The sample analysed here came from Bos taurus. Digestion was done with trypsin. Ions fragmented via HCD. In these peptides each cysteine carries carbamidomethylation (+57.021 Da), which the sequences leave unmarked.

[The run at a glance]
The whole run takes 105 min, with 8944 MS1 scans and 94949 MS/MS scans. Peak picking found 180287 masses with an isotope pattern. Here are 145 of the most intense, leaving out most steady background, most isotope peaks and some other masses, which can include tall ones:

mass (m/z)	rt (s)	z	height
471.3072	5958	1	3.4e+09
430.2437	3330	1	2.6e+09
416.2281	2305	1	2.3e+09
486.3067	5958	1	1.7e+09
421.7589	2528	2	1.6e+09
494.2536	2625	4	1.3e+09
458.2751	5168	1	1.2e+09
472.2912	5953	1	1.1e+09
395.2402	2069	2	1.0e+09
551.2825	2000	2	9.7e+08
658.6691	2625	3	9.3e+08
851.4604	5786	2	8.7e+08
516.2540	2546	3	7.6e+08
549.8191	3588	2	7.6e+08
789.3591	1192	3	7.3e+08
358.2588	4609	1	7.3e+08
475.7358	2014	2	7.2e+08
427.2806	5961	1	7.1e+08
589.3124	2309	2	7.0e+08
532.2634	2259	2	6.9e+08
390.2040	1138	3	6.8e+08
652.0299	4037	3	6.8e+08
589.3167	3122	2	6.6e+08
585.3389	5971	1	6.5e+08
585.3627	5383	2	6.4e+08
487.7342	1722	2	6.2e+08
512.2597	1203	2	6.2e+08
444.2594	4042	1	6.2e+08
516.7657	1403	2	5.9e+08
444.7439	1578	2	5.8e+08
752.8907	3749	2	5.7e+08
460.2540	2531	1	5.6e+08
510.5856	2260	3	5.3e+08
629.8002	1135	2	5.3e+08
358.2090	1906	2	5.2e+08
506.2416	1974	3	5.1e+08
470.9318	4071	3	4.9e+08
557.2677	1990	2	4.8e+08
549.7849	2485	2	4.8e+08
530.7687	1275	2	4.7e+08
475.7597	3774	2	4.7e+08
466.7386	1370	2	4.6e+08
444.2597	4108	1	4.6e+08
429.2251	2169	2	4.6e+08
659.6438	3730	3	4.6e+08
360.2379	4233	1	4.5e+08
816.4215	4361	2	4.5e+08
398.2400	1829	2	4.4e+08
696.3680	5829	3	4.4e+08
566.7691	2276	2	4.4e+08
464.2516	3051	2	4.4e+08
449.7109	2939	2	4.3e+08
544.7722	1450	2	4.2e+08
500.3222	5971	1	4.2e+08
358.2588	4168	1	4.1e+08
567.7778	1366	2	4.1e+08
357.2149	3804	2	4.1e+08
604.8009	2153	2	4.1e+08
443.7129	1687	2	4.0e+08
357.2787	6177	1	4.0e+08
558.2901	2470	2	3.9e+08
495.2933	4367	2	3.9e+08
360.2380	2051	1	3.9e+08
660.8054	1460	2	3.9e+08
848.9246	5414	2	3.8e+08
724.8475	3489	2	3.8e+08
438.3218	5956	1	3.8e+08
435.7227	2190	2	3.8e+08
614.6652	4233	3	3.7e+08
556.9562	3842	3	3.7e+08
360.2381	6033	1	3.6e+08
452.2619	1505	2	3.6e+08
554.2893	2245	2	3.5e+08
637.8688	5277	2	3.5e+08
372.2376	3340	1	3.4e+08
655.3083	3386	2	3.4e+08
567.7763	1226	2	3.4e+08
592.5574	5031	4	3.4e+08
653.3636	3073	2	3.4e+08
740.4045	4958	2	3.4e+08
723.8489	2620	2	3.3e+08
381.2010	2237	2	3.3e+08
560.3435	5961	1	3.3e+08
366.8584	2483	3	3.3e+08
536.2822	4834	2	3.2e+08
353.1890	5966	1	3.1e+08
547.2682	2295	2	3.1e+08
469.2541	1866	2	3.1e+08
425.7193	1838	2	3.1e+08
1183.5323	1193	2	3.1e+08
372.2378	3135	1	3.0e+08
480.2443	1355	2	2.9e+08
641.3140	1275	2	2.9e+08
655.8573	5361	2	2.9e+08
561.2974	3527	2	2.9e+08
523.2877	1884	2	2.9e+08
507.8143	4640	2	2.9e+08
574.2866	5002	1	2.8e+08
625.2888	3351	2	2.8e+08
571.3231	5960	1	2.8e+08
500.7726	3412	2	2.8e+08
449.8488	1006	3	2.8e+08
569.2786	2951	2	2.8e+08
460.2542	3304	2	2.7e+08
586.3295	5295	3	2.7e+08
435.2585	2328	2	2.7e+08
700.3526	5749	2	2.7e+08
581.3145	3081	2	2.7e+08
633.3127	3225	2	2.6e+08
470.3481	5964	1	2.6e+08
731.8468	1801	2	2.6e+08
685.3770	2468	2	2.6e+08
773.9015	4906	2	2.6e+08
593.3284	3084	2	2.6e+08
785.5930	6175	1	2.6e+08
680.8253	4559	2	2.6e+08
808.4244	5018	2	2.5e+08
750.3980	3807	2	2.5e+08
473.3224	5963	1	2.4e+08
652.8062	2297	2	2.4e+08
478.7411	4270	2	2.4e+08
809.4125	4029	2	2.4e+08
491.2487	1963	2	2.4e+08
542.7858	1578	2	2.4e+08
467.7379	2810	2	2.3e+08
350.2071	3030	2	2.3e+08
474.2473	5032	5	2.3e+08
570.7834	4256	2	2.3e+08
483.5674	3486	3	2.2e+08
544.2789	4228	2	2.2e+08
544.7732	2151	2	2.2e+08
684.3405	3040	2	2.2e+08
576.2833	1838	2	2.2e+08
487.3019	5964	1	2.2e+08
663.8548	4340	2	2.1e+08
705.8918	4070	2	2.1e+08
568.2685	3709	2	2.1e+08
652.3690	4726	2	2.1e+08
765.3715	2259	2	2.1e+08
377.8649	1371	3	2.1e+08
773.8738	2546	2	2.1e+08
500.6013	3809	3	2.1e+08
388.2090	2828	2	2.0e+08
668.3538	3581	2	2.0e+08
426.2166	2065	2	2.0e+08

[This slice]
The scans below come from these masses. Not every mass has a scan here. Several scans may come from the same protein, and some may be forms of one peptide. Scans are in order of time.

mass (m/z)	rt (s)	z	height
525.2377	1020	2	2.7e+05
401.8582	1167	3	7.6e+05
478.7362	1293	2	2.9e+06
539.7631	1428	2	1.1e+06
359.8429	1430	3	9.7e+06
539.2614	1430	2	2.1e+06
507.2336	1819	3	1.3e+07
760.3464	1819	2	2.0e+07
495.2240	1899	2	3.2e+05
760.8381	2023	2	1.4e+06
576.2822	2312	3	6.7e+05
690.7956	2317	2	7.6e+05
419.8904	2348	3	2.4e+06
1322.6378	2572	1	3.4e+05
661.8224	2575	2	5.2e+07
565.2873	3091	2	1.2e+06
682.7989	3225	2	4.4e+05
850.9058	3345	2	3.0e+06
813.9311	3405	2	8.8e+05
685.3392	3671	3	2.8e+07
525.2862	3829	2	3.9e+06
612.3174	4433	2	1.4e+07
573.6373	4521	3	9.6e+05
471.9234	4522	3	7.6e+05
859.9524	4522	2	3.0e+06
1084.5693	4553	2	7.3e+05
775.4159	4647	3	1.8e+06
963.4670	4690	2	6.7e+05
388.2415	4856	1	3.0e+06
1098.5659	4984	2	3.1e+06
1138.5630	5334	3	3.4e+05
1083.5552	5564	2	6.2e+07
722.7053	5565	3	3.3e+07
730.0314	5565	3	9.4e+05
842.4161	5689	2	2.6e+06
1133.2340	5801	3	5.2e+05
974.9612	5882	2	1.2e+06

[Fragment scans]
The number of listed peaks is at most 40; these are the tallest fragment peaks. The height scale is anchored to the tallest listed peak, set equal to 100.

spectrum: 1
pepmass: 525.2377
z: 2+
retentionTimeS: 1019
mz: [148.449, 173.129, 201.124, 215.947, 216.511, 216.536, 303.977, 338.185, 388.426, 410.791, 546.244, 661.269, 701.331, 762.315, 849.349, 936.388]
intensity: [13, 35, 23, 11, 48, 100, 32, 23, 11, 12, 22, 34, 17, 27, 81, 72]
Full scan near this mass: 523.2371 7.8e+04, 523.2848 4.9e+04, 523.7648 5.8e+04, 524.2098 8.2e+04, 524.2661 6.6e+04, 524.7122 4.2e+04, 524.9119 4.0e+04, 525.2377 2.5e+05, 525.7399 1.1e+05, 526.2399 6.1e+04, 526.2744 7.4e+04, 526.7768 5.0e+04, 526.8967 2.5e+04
Peaks accounted for: y5 = 546.244, y6 = 661.269, y7 = 762.315, y8 = 849.349, y9 = 936.388, b2 = 201.124, a2 = 173.129
Interpretation: LSSTDCGGPR (very strong, 99%)

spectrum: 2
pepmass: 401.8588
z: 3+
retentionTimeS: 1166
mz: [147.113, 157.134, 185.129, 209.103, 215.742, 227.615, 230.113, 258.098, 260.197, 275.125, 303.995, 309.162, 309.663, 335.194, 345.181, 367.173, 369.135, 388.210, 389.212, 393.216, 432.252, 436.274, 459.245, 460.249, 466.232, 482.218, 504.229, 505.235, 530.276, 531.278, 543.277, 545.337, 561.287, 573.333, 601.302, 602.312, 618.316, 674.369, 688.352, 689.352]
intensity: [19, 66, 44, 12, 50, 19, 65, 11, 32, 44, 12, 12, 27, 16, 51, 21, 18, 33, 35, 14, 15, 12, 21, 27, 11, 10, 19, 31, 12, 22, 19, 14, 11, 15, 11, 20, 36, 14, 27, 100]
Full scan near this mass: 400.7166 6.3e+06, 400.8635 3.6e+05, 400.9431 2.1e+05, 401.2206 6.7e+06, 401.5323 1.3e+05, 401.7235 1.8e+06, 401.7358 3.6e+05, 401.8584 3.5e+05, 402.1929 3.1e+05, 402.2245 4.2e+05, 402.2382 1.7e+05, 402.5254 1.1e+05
Peaks accounted for: y1 = 147.113, y3 = 335.194, y4 = 466.232, b2 = 209.103, b3 = 369.135, b4 = 482.218
Interpretation: AHCIQQMTSK (strong, 90%)

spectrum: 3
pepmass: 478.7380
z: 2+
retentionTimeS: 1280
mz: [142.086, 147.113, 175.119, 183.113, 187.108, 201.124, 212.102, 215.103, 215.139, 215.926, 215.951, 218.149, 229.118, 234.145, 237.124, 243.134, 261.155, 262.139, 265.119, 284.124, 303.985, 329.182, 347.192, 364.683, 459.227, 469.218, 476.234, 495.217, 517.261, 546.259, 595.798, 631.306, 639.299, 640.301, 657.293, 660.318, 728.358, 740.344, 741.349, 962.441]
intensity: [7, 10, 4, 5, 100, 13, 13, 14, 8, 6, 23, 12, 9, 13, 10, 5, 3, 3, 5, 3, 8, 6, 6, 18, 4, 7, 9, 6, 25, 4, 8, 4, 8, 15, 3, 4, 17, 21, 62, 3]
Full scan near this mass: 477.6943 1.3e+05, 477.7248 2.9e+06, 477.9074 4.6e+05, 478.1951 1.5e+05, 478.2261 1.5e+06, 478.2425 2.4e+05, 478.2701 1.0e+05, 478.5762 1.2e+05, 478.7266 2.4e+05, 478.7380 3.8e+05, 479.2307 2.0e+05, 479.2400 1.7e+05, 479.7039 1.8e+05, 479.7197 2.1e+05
Peaks accounted for: y1 = 147.113, y2 = 234.145, y5 = 517.261, y6 = 631.306, y7 = 728.358, y7^2+ = 364.683, b2 = 229.118, a2 = 201.124, int PAD = 284.124, int PNPAD = 495.217
Interpretation: IDPNPADSK (very strong, 99%)

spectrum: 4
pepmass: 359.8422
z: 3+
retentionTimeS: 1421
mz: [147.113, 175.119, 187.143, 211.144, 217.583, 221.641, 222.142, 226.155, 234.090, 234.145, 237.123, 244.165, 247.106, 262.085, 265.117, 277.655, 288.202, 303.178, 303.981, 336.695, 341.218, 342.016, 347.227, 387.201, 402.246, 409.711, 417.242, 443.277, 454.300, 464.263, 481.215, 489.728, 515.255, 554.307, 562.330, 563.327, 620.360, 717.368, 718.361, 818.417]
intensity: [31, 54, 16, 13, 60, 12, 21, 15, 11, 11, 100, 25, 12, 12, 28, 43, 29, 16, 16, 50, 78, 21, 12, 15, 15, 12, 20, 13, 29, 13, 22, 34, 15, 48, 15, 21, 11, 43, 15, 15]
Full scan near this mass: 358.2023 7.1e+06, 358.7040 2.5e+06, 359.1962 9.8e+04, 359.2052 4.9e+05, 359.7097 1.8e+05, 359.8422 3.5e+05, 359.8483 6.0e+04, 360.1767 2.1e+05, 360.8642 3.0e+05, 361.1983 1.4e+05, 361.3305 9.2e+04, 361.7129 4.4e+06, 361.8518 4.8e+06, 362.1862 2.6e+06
Peaks accounted for: y1 = 175.119, y2 = 288.202, y3 = 417.242, y4 = 554.307, y4^2+ = 277.655, y5 = 717.368, y6 = 818.417, y6^2+ = 409.711, y7^2+ = 489.728, y7-NH3^2+ = 481.215
Interpretation: VCTYHELR (very strong, 99%)

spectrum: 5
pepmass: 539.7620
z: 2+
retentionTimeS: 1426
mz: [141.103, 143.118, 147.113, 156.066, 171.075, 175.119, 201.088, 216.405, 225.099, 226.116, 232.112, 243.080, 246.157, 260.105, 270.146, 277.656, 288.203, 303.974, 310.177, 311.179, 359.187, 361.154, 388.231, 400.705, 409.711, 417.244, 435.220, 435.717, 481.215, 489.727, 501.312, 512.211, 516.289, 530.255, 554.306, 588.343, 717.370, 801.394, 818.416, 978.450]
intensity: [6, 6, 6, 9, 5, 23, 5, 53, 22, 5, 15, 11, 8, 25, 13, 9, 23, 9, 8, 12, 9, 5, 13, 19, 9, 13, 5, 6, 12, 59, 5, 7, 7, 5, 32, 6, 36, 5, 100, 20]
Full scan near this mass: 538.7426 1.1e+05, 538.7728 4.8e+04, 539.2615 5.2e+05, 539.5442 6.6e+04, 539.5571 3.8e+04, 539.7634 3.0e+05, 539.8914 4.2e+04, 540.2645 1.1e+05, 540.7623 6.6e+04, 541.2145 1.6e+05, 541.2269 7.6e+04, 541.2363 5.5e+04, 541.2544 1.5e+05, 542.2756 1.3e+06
Peaks accounted for: y1 = 175.119, y2 = 288.203, y3 = 417.244, y4 = 554.306, y4^2+ = 277.656, y5 = 717.370, y5^2+ = 359.187, y6 = 818.416, y6^2+ = 409.711, y7 = 978.450, y7^2+ = 489.727, b2 = 260.105, b3 = 361.154, y6-NH3 = 801.394, y6-H2O^2+ = 400.705, y7-NH3^2+ = 481.215, a2 = 232.112, p-H2O^2+ = 530.255
Interpretation: VCTYHELR as its M+1 isotope (very strong, 99%)

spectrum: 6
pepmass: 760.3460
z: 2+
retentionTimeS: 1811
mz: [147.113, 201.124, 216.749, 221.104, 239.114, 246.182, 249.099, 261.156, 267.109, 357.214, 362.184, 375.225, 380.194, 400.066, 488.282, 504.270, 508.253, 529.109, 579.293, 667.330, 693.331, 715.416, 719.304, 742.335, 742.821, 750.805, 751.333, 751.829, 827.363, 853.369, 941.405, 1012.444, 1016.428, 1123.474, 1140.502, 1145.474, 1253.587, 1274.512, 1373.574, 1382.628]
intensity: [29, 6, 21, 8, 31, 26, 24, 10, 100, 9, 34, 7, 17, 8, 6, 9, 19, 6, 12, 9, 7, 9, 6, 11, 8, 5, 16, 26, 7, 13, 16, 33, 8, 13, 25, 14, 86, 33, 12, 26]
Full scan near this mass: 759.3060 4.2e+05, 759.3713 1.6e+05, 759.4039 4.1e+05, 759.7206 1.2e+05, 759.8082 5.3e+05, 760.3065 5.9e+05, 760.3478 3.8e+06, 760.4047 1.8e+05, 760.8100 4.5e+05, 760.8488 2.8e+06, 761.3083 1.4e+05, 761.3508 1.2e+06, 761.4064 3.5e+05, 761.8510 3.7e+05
Peaks accounted for: y1 = 147.113, y2 = 246.182, y3 = 375.225, y4 = 504.270, y5 = 667.330, y6 = 827.363, y7 = 941.405, y8 = 1012.444, y9 = 1140.502, y10 = 1253.587, y11 = 1382.628, b2 = 267.109, b3 = 380.194, b4 = 508.253, b5 = 579.293, b6 = 693.331, b7 = 853.369, b8 = 1016.428, b9 = 1145.474, b10 = 1274.512, b11 = 1373.574, y3-H2O = 357.214, y9-NH3 = 1123.474, b2-H2O = 249.099, b3-H2O = 362.184, a2 = 239.114, p-NH3^2+ = 751.829
Interpretation: HELQANCYEEVK (very strong, 99%)

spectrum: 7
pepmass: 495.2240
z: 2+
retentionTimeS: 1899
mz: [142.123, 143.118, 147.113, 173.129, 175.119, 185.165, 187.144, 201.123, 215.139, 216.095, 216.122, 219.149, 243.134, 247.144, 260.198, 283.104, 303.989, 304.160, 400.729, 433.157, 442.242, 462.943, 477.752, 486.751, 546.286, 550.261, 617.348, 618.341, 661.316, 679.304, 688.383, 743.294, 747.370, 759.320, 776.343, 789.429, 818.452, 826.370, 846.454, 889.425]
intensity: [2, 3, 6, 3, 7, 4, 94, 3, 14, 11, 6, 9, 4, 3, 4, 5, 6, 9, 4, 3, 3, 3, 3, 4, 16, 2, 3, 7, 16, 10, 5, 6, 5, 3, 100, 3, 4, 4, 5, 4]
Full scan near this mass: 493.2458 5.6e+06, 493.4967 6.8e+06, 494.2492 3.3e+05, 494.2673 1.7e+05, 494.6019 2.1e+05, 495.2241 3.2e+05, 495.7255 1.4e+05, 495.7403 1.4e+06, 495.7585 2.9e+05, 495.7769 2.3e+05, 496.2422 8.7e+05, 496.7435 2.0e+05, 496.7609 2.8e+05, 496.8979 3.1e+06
Peaks accounted for: none made
Interpretation: unassigned

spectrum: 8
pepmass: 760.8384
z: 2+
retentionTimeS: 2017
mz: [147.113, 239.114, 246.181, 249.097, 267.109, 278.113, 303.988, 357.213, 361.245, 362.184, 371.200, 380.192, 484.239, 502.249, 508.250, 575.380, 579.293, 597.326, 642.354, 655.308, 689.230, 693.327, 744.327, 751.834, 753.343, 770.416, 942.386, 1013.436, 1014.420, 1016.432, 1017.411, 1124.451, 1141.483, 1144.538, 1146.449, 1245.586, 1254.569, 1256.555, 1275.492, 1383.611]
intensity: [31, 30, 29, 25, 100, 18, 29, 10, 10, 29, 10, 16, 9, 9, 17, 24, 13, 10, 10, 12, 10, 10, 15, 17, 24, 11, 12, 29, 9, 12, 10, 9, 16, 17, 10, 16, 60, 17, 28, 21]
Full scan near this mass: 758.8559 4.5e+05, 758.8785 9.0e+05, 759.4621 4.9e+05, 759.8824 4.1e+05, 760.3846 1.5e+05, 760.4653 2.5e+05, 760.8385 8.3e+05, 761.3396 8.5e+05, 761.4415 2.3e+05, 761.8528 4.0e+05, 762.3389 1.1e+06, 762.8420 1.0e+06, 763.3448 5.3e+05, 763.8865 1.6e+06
Against scan 6, the neutral mass is about 0.98 Da heavier. The peaks in common include scan 6's b2, b3, b4, b5, y1 and y2. Moved by the same mass: that scan's b8 to 1017.411, b9 to 1146.449, b10 to 1275.492, y7 to 942.386, y9 to 1141.483.
Peaks accounted for: y1 = 147.113, y2 = 246.181, y7 = 942.386, y9 = 1141.483, y10 = 1254.569, y11 = 1383.611, b2 = 267.109, b3 = 380.192, b4 = 508.250, b5 = 579.293, b8 = 1017.411, b9 = 1146.449, b10 = 1275.492, y3-H2O = 357.213, y9-NH3 = 1124.451, b2-H2O = 249.097, b3-H2O = 362.184, a2 = 239.114, p-H2O^2+ = 751.834
Interpretation: HELQAN[Deamidated]CYEEVK (weak, 60%)

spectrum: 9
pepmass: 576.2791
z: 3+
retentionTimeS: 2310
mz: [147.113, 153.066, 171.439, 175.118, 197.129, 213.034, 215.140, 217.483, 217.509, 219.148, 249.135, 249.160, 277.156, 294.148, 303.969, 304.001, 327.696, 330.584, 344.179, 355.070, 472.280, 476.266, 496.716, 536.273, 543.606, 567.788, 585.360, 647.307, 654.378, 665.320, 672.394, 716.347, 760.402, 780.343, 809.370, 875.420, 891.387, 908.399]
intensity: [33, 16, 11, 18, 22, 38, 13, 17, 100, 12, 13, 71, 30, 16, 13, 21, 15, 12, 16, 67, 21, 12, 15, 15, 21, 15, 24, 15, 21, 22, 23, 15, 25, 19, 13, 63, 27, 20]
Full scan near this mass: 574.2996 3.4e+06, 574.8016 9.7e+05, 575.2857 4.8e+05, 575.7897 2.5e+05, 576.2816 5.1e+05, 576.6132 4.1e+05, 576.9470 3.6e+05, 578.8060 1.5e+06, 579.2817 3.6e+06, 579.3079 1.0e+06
Peaks accounted for: y1 = 147.113, y2 = 294.148, y4 = 536.273, y5 = 665.320, y6 = 780.343, y7 = 908.399, b4 = 472.280, b5 = 585.360, b6 = 672.394, y5-H2O = 647.307, y6-CH4SO = 716.347, y7-NH3 = 891.387, b6-H2O = 654.378, b6-H2O^2+ = 327.696, int LTE = 344.179
Interpretation: KLTELSM[Oxidation]QDEELM[Oxidation]K (very strong, 99%)

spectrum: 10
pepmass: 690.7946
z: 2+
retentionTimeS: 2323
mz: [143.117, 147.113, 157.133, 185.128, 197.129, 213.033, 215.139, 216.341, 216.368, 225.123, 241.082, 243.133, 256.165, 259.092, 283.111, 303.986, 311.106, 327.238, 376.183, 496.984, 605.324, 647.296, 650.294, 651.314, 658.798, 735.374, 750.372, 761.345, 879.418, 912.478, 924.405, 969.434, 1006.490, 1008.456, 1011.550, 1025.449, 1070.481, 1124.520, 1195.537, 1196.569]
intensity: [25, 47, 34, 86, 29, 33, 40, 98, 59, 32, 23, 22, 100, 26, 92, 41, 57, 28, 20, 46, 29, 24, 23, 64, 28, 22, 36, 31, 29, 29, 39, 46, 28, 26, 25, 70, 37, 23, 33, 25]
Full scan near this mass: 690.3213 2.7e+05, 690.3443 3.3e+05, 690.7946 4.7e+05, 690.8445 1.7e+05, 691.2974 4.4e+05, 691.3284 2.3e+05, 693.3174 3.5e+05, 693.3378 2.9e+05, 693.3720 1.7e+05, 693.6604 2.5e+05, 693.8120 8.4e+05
Peaks accounted for: y1 = 147.113, y6 = 735.374, y8 = 969.434, y9 = 1070.481, b2 = 311.106, y9-CH4SO = 1006.490, a2 = 283.111, p-CH4SO^2+ = 658.798
Interpretation: M[Oxidation]YTSM[Oxidation]SDCLIK (strong, 90%)

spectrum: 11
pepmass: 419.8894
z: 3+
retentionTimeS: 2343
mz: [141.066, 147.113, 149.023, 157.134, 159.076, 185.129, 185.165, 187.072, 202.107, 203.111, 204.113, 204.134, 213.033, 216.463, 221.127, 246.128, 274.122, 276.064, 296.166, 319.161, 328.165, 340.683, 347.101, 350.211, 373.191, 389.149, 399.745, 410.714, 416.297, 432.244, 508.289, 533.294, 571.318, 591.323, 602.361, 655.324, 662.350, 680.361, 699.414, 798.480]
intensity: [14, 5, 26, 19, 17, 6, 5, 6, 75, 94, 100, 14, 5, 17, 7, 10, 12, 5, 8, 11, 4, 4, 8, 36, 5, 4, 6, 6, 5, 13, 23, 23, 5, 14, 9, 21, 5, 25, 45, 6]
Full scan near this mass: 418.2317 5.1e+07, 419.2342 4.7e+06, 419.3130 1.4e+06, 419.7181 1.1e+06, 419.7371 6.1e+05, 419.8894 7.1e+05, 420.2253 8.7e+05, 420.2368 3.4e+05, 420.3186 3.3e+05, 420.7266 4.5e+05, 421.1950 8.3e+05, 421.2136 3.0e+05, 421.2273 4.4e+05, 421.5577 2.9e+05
Peaks accounted for: y1 = 147.113, y3 = 416.297, y5 = 602.361, y6 = 699.414, y6^2+ = 350.211, y7 = 798.480, y7^2+ = 399.745, b2 = 187.072, b3 = 347.101, a2 = 159.076
Interpretation: ADCLVPGEIRK (strong, 90%)

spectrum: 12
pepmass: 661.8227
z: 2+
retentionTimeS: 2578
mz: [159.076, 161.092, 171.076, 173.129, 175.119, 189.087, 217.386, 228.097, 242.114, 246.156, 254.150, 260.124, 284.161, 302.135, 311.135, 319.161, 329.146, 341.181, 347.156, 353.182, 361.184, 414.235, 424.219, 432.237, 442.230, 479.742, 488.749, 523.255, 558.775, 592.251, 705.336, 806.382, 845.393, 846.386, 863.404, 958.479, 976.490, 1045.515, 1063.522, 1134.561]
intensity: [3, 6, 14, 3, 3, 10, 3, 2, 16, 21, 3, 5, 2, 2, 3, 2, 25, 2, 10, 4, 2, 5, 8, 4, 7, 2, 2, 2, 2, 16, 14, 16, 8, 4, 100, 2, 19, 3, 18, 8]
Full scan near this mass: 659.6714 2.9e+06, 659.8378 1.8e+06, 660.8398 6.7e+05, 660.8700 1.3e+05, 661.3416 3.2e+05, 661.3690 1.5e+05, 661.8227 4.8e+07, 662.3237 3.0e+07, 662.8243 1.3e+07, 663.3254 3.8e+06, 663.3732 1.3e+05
Peaks accounted for: y1 = 175.119, y2 = 246.156, y3 = 361.184, y5 = 592.251, y6 = 705.336, y7 = 806.382, y8 = 863.404, y9 = 976.490, y9^2+ = 488.749, y10 = 1063.522, y11 = 1134.561, b2 = 189.087, b3 = 260.124, b4 = 347.156, y8-H2O = 845.393, y8-NH3 = 846.386, y9-H2O = 958.479, y9-H2O^2+ = 479.742, y10-H2O = 1045.515, y10-H2O^2+ = 523.255, y11-H2O^2+ = 558.775, b2-H2O = 171.076, b3-H2O = 242.114, b4-H2O = 329.146, b5-H2O = 442.230, a2 = 161.092, a4 = 319.161, int SA = 159.076
Interpretation: TSASIGTLCADAR (very strong, 99%)

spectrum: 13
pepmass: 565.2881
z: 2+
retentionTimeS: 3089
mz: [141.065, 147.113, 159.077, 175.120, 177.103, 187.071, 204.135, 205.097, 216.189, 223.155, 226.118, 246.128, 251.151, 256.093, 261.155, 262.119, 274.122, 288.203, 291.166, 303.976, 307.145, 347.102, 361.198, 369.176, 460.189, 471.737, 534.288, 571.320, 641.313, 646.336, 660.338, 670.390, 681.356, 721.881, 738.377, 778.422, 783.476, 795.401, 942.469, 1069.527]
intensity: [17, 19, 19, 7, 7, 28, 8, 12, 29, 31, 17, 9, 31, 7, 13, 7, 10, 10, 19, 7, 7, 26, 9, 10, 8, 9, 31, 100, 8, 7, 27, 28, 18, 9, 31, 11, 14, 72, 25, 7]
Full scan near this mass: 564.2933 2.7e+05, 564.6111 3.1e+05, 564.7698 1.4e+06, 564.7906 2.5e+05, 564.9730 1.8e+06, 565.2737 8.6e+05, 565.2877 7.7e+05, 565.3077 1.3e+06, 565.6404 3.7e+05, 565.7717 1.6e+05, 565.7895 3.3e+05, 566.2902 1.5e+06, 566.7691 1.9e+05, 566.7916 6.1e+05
Against scan 11, this peptide measures about 128.08 Da lighter. The peaks in common include that scan's b2 and b3. Moved by the same mass: scan 11's y6 to 571.320 (y5 here), y7 to 670.390 (y6 here).
Peaks accounted for: y1 = 175.120, y2 = 288.203, y5 = 571.320, y6 = 670.390, y7 = 783.476, b2 = 187.071, b3 = 347.102, b4 = 460.189, a2 = 159.077
Interpretation: ADCLVPGEIR (very strong, 99%)

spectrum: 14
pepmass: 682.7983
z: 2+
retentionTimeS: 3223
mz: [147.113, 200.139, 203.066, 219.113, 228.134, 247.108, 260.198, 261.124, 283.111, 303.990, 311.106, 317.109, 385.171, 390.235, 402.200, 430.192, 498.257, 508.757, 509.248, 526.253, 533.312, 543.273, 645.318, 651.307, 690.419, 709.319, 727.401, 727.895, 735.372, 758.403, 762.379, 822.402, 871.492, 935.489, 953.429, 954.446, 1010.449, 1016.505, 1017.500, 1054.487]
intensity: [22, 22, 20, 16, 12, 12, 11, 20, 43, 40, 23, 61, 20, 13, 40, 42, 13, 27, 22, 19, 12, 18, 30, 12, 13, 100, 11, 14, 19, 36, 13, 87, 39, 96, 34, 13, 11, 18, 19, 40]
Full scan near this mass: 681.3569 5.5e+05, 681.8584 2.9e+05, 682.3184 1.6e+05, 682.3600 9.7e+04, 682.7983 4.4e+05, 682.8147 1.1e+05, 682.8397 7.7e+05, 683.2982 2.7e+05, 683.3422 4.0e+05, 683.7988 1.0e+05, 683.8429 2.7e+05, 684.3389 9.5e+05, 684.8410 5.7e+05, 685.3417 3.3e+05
Relative to scan 10, the neutral mass is about 15.99 Da lighter. Shared peaks include scan 10's b2, y1 and y6. Moved by the same mass: that scan's y8 to 953.429, y9 to 1054.487.
Peaks accounted for: y1 = 147.113, y2 = 260.198, y4 = 533.312, y6 = 735.372, y8 = 953.429, y9 = 1054.487, b2 = 311.106, b2-CH4SO = 247.108, a2 = 283.111
Interpretation: M[Oxidation]YTSMSDCLIK (very strong, 98%)

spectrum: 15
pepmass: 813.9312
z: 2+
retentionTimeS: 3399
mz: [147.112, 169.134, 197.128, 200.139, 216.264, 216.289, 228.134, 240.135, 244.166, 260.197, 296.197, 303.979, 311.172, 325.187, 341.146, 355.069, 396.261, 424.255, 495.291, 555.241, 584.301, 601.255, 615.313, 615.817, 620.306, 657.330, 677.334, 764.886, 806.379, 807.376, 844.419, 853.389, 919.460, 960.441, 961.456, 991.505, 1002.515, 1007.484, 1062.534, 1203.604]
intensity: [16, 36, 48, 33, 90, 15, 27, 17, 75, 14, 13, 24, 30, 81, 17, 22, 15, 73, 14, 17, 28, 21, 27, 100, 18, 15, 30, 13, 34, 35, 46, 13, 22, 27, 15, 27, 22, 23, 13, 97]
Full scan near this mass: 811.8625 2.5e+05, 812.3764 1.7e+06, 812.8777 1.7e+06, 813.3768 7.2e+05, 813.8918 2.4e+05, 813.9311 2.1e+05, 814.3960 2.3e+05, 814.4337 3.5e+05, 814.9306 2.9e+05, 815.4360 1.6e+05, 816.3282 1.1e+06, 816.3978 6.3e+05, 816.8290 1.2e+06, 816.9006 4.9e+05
Peaks accounted for: y1 = 147.112, y2 = 244.166, y5 = 584.301, y7 = 844.419, y8 = 1007.484, y10 = 1203.604, b2 = 197.128, b3 = 296.197, b4 = 424.255, y11-H2O^2+ = 657.330, a2 = 169.134, a4 = 396.261, int PVQ = 325.187, int PQD = 341.146, int PVYPY = 620.306
Interpretation: VPVQPVYPYPQDPK (very strong, 99%)

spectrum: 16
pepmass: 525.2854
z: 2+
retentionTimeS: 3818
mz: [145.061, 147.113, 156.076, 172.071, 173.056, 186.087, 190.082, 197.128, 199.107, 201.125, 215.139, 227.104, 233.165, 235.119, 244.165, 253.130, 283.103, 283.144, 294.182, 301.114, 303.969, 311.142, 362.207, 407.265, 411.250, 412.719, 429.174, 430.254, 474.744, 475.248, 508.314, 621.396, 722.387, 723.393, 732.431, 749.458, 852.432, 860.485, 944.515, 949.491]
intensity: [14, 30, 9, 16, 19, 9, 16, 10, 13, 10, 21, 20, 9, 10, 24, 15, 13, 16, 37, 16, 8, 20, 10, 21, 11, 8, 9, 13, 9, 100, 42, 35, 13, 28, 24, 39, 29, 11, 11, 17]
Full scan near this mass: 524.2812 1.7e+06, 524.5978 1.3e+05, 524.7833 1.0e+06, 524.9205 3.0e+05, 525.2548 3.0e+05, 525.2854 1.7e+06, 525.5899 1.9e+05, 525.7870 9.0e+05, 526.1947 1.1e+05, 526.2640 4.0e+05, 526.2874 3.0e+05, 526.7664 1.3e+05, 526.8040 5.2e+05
Peaks accounted for: y1 = 147.113, y2 = 294.182, y3 = 407.265, y4 = 508.314, y5 = 621.396, y6 = 749.458, b2 = 173.056, b3 = 301.114, b4 = 429.174, y6-NH3 = 732.431, y7-NH3 = 860.485, y7-H2O^2+ = 430.254, b3-H2O = 283.103, a2 = 145.061, int GQ = 186.087, int LT-H2O = 197.128, int LT = 215.139, int TLF = 362.207
Interpretation: DGQQLTLFK (very strong, 99%)

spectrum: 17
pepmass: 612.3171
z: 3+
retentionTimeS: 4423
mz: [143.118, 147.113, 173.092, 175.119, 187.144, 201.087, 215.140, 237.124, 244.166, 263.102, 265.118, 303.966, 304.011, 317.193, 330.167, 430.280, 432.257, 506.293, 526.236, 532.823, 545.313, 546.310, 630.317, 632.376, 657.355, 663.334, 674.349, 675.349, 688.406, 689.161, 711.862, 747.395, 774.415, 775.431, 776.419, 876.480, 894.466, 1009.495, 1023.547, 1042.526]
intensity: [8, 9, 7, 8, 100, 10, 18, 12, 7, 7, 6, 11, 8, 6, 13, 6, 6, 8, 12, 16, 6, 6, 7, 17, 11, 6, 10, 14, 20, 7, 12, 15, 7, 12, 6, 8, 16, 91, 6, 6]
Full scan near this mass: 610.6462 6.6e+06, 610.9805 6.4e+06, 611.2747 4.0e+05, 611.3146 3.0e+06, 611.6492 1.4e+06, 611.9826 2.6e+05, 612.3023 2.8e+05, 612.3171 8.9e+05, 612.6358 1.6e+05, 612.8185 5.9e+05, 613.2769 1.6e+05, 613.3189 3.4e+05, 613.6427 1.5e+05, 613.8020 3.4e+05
Peaks accounted for: y1 = 147.113, y11^2+ = 663.334, y12^2+ = 711.862, b2 = 201.087, b6 = 657.355, a2 = 173.092
Interpretation: EALVPFKDFMQPPTSK (strong, 90%)
Probably mixed in: TIDFDSLTVGR (2+), giving y1 = 175.119, b2 = 215.140, b3 = 330.167, y4 = 432.257, y6 = 632.376, y7 = 747.395, y8 = 894.466, y9 = 1009.495

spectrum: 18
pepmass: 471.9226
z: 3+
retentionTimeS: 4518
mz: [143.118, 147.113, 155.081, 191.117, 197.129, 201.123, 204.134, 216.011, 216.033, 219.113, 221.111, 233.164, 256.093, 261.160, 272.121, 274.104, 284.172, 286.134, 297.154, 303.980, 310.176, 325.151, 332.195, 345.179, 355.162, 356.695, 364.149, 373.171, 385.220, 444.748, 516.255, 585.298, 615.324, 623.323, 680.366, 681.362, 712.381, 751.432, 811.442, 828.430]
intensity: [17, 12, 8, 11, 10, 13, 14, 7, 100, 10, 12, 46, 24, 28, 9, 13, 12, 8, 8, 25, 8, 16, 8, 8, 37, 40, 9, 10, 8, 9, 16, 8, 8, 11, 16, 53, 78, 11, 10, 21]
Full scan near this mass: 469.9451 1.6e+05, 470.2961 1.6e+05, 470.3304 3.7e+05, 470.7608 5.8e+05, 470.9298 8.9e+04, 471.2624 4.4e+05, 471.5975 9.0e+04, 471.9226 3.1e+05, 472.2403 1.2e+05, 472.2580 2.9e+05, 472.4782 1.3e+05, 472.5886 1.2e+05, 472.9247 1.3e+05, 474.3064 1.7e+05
Peaks accounted for: y1 = 147.113, y2 = 284.172, y3 = 385.220, y4 = 516.255, y5 = 615.324, y6 = 712.381, y6^2+ = 356.695, y7 = 811.442, b3 = 272.121, b4-H2O = 325.151, b6-H2O = 585.298, int AFL = 332.195
Interpretation: EAAAFLVPVMTHK (very strong, 99%)

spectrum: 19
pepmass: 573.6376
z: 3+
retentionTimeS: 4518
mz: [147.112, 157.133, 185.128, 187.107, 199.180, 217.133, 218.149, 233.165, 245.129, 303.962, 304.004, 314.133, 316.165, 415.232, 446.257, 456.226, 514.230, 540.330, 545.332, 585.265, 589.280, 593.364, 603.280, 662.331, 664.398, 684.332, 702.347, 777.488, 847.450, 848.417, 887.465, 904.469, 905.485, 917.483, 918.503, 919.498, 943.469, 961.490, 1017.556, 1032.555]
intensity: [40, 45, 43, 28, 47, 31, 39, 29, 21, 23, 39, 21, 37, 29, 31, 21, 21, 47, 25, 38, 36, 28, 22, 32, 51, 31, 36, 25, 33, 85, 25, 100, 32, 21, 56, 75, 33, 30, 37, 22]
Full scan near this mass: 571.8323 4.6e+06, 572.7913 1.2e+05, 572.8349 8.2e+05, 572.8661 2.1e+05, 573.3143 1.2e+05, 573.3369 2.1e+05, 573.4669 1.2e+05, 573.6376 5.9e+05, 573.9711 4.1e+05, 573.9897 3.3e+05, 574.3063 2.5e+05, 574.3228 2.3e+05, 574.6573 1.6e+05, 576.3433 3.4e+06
Peaks accounted for: y1 = 147.112, y2 = 218.149, y4 = 446.257, y5 = 545.332, y8 = 847.450, y9 = 904.469, y10 = 1017.556, b6 = 603.280, b7 = 702.347, y8-H2O^2+ = 415.232, b5-H2O = 514.230, b6-H2O = 585.265, b7-H2O = 684.332, int APF = 316.165
Interpretation: ESAPFAVIGSNTVVEAK (very strong, 99%)

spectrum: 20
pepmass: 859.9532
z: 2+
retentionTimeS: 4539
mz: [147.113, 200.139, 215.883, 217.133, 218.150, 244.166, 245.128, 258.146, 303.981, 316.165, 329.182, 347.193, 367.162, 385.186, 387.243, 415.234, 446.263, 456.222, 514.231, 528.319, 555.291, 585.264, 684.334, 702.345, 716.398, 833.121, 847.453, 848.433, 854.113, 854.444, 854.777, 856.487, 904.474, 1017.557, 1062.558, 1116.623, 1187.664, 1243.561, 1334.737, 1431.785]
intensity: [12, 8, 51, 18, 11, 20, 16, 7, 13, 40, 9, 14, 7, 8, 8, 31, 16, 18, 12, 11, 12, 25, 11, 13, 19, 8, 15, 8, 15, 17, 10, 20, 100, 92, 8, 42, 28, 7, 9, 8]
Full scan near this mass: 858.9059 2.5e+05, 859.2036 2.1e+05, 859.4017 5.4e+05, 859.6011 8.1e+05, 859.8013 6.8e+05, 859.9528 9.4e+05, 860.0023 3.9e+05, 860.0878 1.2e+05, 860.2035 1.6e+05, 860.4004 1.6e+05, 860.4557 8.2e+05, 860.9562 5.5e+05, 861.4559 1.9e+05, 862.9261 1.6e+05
Same neutral mass as scan 19, in a different charge state and at about the same time. Recurring here: scan 19's b7, y1, y2, y4, y8, y9 and y10.
Peaks accounted for: y1 = 147.113, y2 = 218.150, y3 = 347.193, y4 = 446.263, y8 = 847.453, y9 = 904.474, y10 = 1017.557, y11 = 1116.623, y12 = 1187.664, y13 = 1334.737, y14 = 1431.785, y14^2+ = 716.398, b7 = 702.345, y2-H2O = 200.139, y3-H2O = 329.182, b4-H2O = 367.162, b5-H2O = 514.231, b6-H2O = 585.264, b7-H2O = 684.334, b9-H2O = 854.444, int PF-CO = 217.133, int PF = 245.128, int IGS = 258.146, int APF = 316.165, int PFAV = 415.234, int PFAVI = 528.319
Interpretation: ESAPFAVIGSNTVVEAK (very strong, 99%)

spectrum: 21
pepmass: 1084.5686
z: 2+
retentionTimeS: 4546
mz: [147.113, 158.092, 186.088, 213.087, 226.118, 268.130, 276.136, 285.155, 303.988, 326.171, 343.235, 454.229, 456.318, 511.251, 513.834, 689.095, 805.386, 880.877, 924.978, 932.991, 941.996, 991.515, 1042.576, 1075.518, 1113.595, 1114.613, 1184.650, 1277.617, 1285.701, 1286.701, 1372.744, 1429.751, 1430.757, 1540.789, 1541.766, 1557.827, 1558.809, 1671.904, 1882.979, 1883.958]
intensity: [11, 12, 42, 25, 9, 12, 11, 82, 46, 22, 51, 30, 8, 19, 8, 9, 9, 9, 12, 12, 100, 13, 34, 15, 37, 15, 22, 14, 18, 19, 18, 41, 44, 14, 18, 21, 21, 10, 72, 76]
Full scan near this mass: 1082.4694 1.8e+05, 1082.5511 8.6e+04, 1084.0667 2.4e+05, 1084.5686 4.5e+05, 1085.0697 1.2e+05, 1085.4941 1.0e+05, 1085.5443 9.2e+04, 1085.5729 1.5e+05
Peaks accounted for: y1 = 147.113, y3 = 343.235, y4 = 456.318, y10 = 1042.576, y12 = 1184.650, y13 = 1285.701, y14 = 1372.744, y15 = 1429.751, y16 = 1557.827, y19 = 1882.979, y19^2+ = 941.996, y20^2+ = 991.515, b2 = 186.088, b3 = 285.155, y16-NH3 = 1540.789, y19-H2O^2+ = 932.991, b3-NH3 = 268.130, a2 = 158.092, int PD = 213.087, int PDI = 326.171, int PDIQ = 454.229, int PDIQG = 511.251, y13 isotope = 1286.701, y15 isotope = 1430.757
Interpretation: NAVPDIQGSTAAGGTLEELPVK as its M+1 isotope (very strong, 99%)

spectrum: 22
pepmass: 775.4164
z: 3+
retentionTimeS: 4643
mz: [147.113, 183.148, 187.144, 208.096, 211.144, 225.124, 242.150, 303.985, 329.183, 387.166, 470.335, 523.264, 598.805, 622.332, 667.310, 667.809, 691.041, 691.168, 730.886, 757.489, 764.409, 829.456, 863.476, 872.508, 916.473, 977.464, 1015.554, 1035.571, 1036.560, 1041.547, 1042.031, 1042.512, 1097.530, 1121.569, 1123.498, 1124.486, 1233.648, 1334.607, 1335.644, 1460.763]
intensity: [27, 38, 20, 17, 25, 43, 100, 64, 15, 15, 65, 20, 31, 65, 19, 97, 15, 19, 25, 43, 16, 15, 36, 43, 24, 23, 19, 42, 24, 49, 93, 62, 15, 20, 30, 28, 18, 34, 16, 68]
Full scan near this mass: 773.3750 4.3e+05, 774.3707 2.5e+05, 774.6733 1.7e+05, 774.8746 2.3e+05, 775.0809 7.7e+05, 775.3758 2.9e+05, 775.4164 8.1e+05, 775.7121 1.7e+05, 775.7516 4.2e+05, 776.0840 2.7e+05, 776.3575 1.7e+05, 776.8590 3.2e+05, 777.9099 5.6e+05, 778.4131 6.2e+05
Peaks accounted for: none made
Interpretation: no confident match

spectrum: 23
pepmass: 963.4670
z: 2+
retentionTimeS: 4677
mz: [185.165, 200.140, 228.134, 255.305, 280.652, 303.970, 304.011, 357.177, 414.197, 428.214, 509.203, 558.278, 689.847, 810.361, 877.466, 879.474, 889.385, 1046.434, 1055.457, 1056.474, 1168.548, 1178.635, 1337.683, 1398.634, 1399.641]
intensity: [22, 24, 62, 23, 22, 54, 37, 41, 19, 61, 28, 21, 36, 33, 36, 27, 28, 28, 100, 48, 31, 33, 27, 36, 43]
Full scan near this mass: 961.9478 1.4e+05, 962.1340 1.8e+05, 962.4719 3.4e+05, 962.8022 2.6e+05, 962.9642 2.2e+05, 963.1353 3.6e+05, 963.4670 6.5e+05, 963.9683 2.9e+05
Peaks accounted for: y4 = 509.203, y7 = 810.361, y10 = 1055.457, y11 = 1168.548, y13 = 1398.634, b2 = 228.134, b3 = 357.177, b4 = 428.214, a2 = 200.140, y13 isotope = 1399.641
Interpretation: NLEAVETLGSTSTICSDK as its M+1 isotope (strong, 90%)

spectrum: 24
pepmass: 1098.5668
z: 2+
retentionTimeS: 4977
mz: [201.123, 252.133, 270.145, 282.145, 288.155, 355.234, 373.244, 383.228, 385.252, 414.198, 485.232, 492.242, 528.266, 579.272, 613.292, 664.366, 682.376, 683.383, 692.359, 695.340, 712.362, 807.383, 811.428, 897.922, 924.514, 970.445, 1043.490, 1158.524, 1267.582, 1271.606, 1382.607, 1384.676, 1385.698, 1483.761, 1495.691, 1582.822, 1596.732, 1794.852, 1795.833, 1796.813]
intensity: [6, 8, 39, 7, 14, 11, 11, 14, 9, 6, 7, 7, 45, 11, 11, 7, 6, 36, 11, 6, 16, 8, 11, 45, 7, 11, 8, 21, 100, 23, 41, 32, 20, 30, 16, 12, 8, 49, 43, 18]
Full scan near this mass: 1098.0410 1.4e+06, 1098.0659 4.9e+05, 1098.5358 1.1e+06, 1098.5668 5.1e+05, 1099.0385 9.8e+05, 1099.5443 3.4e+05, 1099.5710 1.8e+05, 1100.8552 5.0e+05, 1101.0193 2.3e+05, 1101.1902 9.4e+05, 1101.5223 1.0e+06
Peaks accounted for: none made
Interpretation: unidentified

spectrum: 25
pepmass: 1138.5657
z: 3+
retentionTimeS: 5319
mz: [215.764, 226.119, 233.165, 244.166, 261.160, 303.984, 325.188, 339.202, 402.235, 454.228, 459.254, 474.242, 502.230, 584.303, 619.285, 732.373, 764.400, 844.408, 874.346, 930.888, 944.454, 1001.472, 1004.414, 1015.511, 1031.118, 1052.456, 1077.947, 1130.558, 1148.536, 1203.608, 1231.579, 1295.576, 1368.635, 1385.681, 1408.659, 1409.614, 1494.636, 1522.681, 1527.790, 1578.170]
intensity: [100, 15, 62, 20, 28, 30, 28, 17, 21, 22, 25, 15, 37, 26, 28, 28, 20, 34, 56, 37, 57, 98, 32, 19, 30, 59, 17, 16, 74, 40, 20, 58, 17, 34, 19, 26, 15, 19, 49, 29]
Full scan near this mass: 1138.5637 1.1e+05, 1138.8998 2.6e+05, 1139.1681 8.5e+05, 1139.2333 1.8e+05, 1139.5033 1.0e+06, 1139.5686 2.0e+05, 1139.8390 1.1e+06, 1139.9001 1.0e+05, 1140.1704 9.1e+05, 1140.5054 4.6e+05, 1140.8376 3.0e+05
Against scan 15, the neutral mass is about 1786.83 Da heavier. Shared peaks include scan 15's y2, y5, y7 and y10.
Peaks accounted for: y2 = 244.166, y5 = 584.303, y7 = 844.408, y10 = 1203.608, y13 = 1527.790, y13^2+ = 764.400, b12 = 1385.681, b12-NH3 = 1368.635
Interpretation: QQLQSPFEGQEIPM[Oxidation]TGVPVQPVYPYPQDPK (weak, 60%)
Probably mixed in: LFPAGLDQTDM[Oxidation]HGDSEYNIM[Oxidation]FGPDICGPGTK (3+), giving b2 = 261.160, y4 = 402.235, y5 = 459.254, y6 = 619.285, y7 = 732.373, y9 = 944.454, y10 = 1001.472, y12 = 1295.576, y13 = 1408.659

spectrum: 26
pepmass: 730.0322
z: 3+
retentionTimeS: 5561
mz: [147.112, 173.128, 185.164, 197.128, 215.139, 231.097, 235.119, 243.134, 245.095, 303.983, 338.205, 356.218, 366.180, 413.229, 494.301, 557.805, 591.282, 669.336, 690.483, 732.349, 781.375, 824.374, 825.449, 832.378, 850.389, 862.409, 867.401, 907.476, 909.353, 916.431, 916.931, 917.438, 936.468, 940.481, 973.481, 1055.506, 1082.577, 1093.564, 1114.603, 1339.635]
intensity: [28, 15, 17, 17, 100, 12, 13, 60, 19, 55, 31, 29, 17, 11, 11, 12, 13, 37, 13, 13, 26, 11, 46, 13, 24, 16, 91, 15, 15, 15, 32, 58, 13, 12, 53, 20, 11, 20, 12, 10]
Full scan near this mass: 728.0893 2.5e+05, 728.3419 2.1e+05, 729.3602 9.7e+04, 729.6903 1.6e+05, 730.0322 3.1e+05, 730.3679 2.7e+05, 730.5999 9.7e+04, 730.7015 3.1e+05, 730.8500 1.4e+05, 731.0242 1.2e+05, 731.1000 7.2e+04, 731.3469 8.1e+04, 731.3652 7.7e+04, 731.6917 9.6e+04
Peaks accounted for: y1 = 147.112, y3^2+ = 197.128, y4 = 494.301, y7 = 825.449, y7^2+ = 413.229, y8 = 940.481, y14^2+ = 781.375, y16^2+ = 867.401, y17^2+ = 916.931, y18^2+ = 973.481, b2 = 243.134, b3 = 356.218, b3-H2O = 338.205, a2 = 215.139, y17^2+ isotope = 917.438
Interpretation: EILVGDVGQTVDDPYATFVK + a sodium ion in place of a proton (+21.982 Da) (site open) (weak, 40%)

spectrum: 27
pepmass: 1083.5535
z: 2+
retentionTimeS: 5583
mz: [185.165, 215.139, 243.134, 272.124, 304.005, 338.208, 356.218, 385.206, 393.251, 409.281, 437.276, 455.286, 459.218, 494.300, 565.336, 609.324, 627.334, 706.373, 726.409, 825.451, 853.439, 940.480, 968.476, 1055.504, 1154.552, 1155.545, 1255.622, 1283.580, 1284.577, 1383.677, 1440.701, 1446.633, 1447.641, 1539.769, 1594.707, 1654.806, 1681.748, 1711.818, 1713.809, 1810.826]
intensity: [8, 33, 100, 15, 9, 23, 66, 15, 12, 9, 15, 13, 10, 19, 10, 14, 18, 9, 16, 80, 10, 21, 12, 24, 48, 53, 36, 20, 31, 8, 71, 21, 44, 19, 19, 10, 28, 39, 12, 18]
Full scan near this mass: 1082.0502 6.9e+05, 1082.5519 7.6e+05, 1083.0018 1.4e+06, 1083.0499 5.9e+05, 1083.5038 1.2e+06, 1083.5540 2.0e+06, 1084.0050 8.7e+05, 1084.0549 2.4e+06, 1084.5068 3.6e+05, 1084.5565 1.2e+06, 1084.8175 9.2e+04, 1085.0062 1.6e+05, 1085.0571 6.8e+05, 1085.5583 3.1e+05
Peaks accounted for: y3 = 393.251, y4 = 494.300, y5 = 565.336, y7 = 825.451, y8 = 940.480, y9 = 1055.504, y11 = 1255.622, y12 = 1383.677, y13 = 1440.701, y14 = 1539.769, y15 = 1654.806, y16 = 1711.818, b2 = 243.134, b3 = 356.218, b4 = 455.286, b6 = 627.334, b7 = 726.409, b3-H2O = 338.208, b4-H2O = 437.276, b6-H2O = 609.324, a2 = 215.139, int VGD = 272.124, int LVGD = 385.206
Interpretation: EILVGDVGQTVDDPYATFVK (very strong, 99%)
Probably mixed in: IEIESFYEGEDFSETLTR (2+), giving y6 = 706.373, y7 = 853.439, y11 = 1283.580, y12 = 1446.633

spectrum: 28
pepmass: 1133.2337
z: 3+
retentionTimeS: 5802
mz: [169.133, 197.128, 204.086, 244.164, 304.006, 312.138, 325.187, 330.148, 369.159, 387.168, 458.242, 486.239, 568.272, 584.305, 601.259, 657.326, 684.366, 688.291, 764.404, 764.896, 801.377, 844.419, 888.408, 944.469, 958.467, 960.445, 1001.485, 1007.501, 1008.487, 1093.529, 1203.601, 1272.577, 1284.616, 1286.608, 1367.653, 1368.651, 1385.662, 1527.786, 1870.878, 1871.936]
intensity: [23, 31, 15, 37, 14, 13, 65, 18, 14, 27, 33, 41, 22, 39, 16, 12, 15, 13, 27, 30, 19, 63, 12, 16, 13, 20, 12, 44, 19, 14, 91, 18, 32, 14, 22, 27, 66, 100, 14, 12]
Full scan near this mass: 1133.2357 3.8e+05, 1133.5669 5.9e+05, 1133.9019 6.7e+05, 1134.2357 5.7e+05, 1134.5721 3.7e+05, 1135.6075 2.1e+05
Compared with scan 15, this peptide measures about 1770.83 Da heavier. The peaks in common include that scan's y2, y5, y7, y8 and y10.
Peaks accounted for: y2 = 244.164, y5 = 584.305, y7 = 844.419, y8 = 1007.501, y10 = 1203.601, y13 = 1527.786, y13^2+ = 764.404, b8 = 958.467, b11 = 1272.577, b12 = 1385.662, b17 = 1870.878, y11-H2O^2+ = 657.326, b5-NH3 = 568.272, b12-H2O = 1367.653, b12-NH3 = 1368.651, int VP-CO = 169.133, int VP = 197.128, int PMT-H2O = 312.138, int PVQ = 325.187, int PMT = 330.148, int PMTG = 387.168, int PMTGV = 486.239, int PYPQD = 601.259, int PVQPVY = 684.366, int PFEGQE = 688.291
Interpretation: QQLQSPFEGQEIPMTGVPVQPVYPYPQDPK (strong, 90%)

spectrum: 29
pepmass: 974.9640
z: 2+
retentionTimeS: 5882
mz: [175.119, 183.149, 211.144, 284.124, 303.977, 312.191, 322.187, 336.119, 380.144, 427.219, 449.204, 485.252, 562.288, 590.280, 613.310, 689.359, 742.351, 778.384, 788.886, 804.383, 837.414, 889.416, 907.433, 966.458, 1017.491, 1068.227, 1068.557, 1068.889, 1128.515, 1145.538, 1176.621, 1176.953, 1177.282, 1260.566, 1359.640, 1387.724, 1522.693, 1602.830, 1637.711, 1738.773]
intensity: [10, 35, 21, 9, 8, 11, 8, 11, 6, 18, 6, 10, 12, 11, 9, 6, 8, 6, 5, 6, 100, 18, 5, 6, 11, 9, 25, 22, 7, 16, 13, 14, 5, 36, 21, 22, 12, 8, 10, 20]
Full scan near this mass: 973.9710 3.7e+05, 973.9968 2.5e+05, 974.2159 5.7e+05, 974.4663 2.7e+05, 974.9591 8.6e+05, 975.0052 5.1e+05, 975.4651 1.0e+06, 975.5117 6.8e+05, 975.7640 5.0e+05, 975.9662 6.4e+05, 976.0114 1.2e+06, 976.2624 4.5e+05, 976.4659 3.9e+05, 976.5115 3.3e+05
Peaks accounted for: y1 = 175.119, y2 = 322.187, y3 = 485.252, y4 = 613.310, y5 = 742.351, y6 = 889.416, y7 = 1017.491, y8 = 1145.538, y9 = 1260.566, y10 = 1359.640, y11 = 1522.693, y12 = 1637.711, y13 = 1738.773, b2 = 211.144, b3 = 312.191, b4 = 427.219, b5 = 590.280, b6 = 689.359, b7 = 804.383, y8-NH3 = 1128.515, a2 = 183.149, a5 = 562.288, p-NH3^2+ = 966.458, int TDY = 380.144
Interpretation: PITDYVDQQFEQYFR (strong, 90%)

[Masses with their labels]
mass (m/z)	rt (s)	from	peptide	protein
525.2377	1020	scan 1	LSSTDCGGPR	LHB
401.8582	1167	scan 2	AHCIQQMTSK	SEPTIN5
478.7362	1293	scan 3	IDPNPADSK	TIPRL
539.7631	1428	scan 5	VCTYHELR as its M+1 isotope	LHB
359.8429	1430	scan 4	VCTYHELR	LHB
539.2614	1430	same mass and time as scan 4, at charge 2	VCTYHELR	LHB
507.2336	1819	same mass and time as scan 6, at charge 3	HELQANCYEEVK	CFL1
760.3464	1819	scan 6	HELQANCYEEVK	CFL1
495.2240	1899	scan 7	unassigned	-
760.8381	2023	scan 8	HELQAN[Deamidated]CYEEVK (uncertain)	CFL1, if the peptide is right
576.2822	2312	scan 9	KLTELSM[Oxidation]QDEELM[Oxidation]K	TIMM10
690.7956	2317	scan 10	M[Oxidation]YTSM[Oxidation]SDCLIK	SLC25A22
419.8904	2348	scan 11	ADCLVPGEIRK	SEPTIN5
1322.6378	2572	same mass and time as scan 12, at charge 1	TSASIGTLCADAR	PLP1
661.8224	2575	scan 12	TSASIGTLCADAR	PLP1
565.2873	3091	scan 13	ADCLVPGEIR	SEPTIN5
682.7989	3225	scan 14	M[Oxidation]YTSMSDCLIK	SLC25A22
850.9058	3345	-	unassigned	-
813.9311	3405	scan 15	VPVQPVYPYPQDPK	SHISA4
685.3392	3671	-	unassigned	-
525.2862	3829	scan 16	DGQQLTLFK	SLC25A22
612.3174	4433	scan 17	EALVPFKDFMQPPTSK	MON2
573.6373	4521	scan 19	ESAPFAVIGSNTVVEAK	SEPTIN5
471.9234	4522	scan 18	EAAAFLVPVMTHK	COL15A1
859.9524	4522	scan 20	ESAPFAVIGSNTVVEAK	SEPTIN5
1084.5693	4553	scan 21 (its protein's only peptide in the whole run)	NAVPDIQGSTAAGGTLEELPVK as its M+1 isotope	PKIB (rests on one peptide)
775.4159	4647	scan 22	unassigned	-
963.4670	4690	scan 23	NLEAVETLGSTSTICSDK as its M+1 isotope	ATP1A1 (or a close relative)
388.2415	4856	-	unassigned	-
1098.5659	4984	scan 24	unassigned	-
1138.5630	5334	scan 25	QQLQSPFEGQEIPM[Oxidation]TGVPVQPVYPYPQDPK (uncertain)	SHISA4, if the peptide is right
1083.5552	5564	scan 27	EILVGDVGQTVDDPYATFVK	CFL1
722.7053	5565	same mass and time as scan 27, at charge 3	EILVGDVGQTVDDPYATFVK	CFL1
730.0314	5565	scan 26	EILVGDVGQTVDDPYATFVK plus a sodium ion in place of a proton (+21.982 Da), site not determined (only a guess)	CFL1, if the peptide is right
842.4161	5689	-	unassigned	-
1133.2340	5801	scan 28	QQLQSPFEGQEIPMTGVPVQPVYPYPQDPK	SHISA4
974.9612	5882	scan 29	PITDYVDQQFEQYFR	SEPTIN5

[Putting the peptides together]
- Scans 1, 4 and 5: 2 peptides of Lutropin subunit beta (LHB, P04651). These scans cover residues 76-83 and 115-124 of its 141 residues.
- Scans 2, 11, 13, 19, 20 and 29: 5 peptides of Septin-5 (SEPTIN5, Q0VC68). These scans cover residues 124-138, 191-201, 240-256 and 309-318 of its 369 residues.
- Scans 6 and 27: 2 peptides of Cofilin-1 (CFL1, Q5E9F7). These scans cover residues 54-73 and 133-144 of its 166 residues. Scans 8 and 26 may belong here too.
- Scans 10, 14 and 16: 2 peptides of Mitochondrial glutamate carrier 1 (SLC25A22, Q08DK4). These scans cover residues 45-55 and 97-105 of its 322 residues.
- Scans 15 and 28: 2 peptides of Shisa family member 4 (SHISA4, A0AAA9S8J2). These scans cover residues 257-286 of its 335 residues. Scan 25 may belong here too.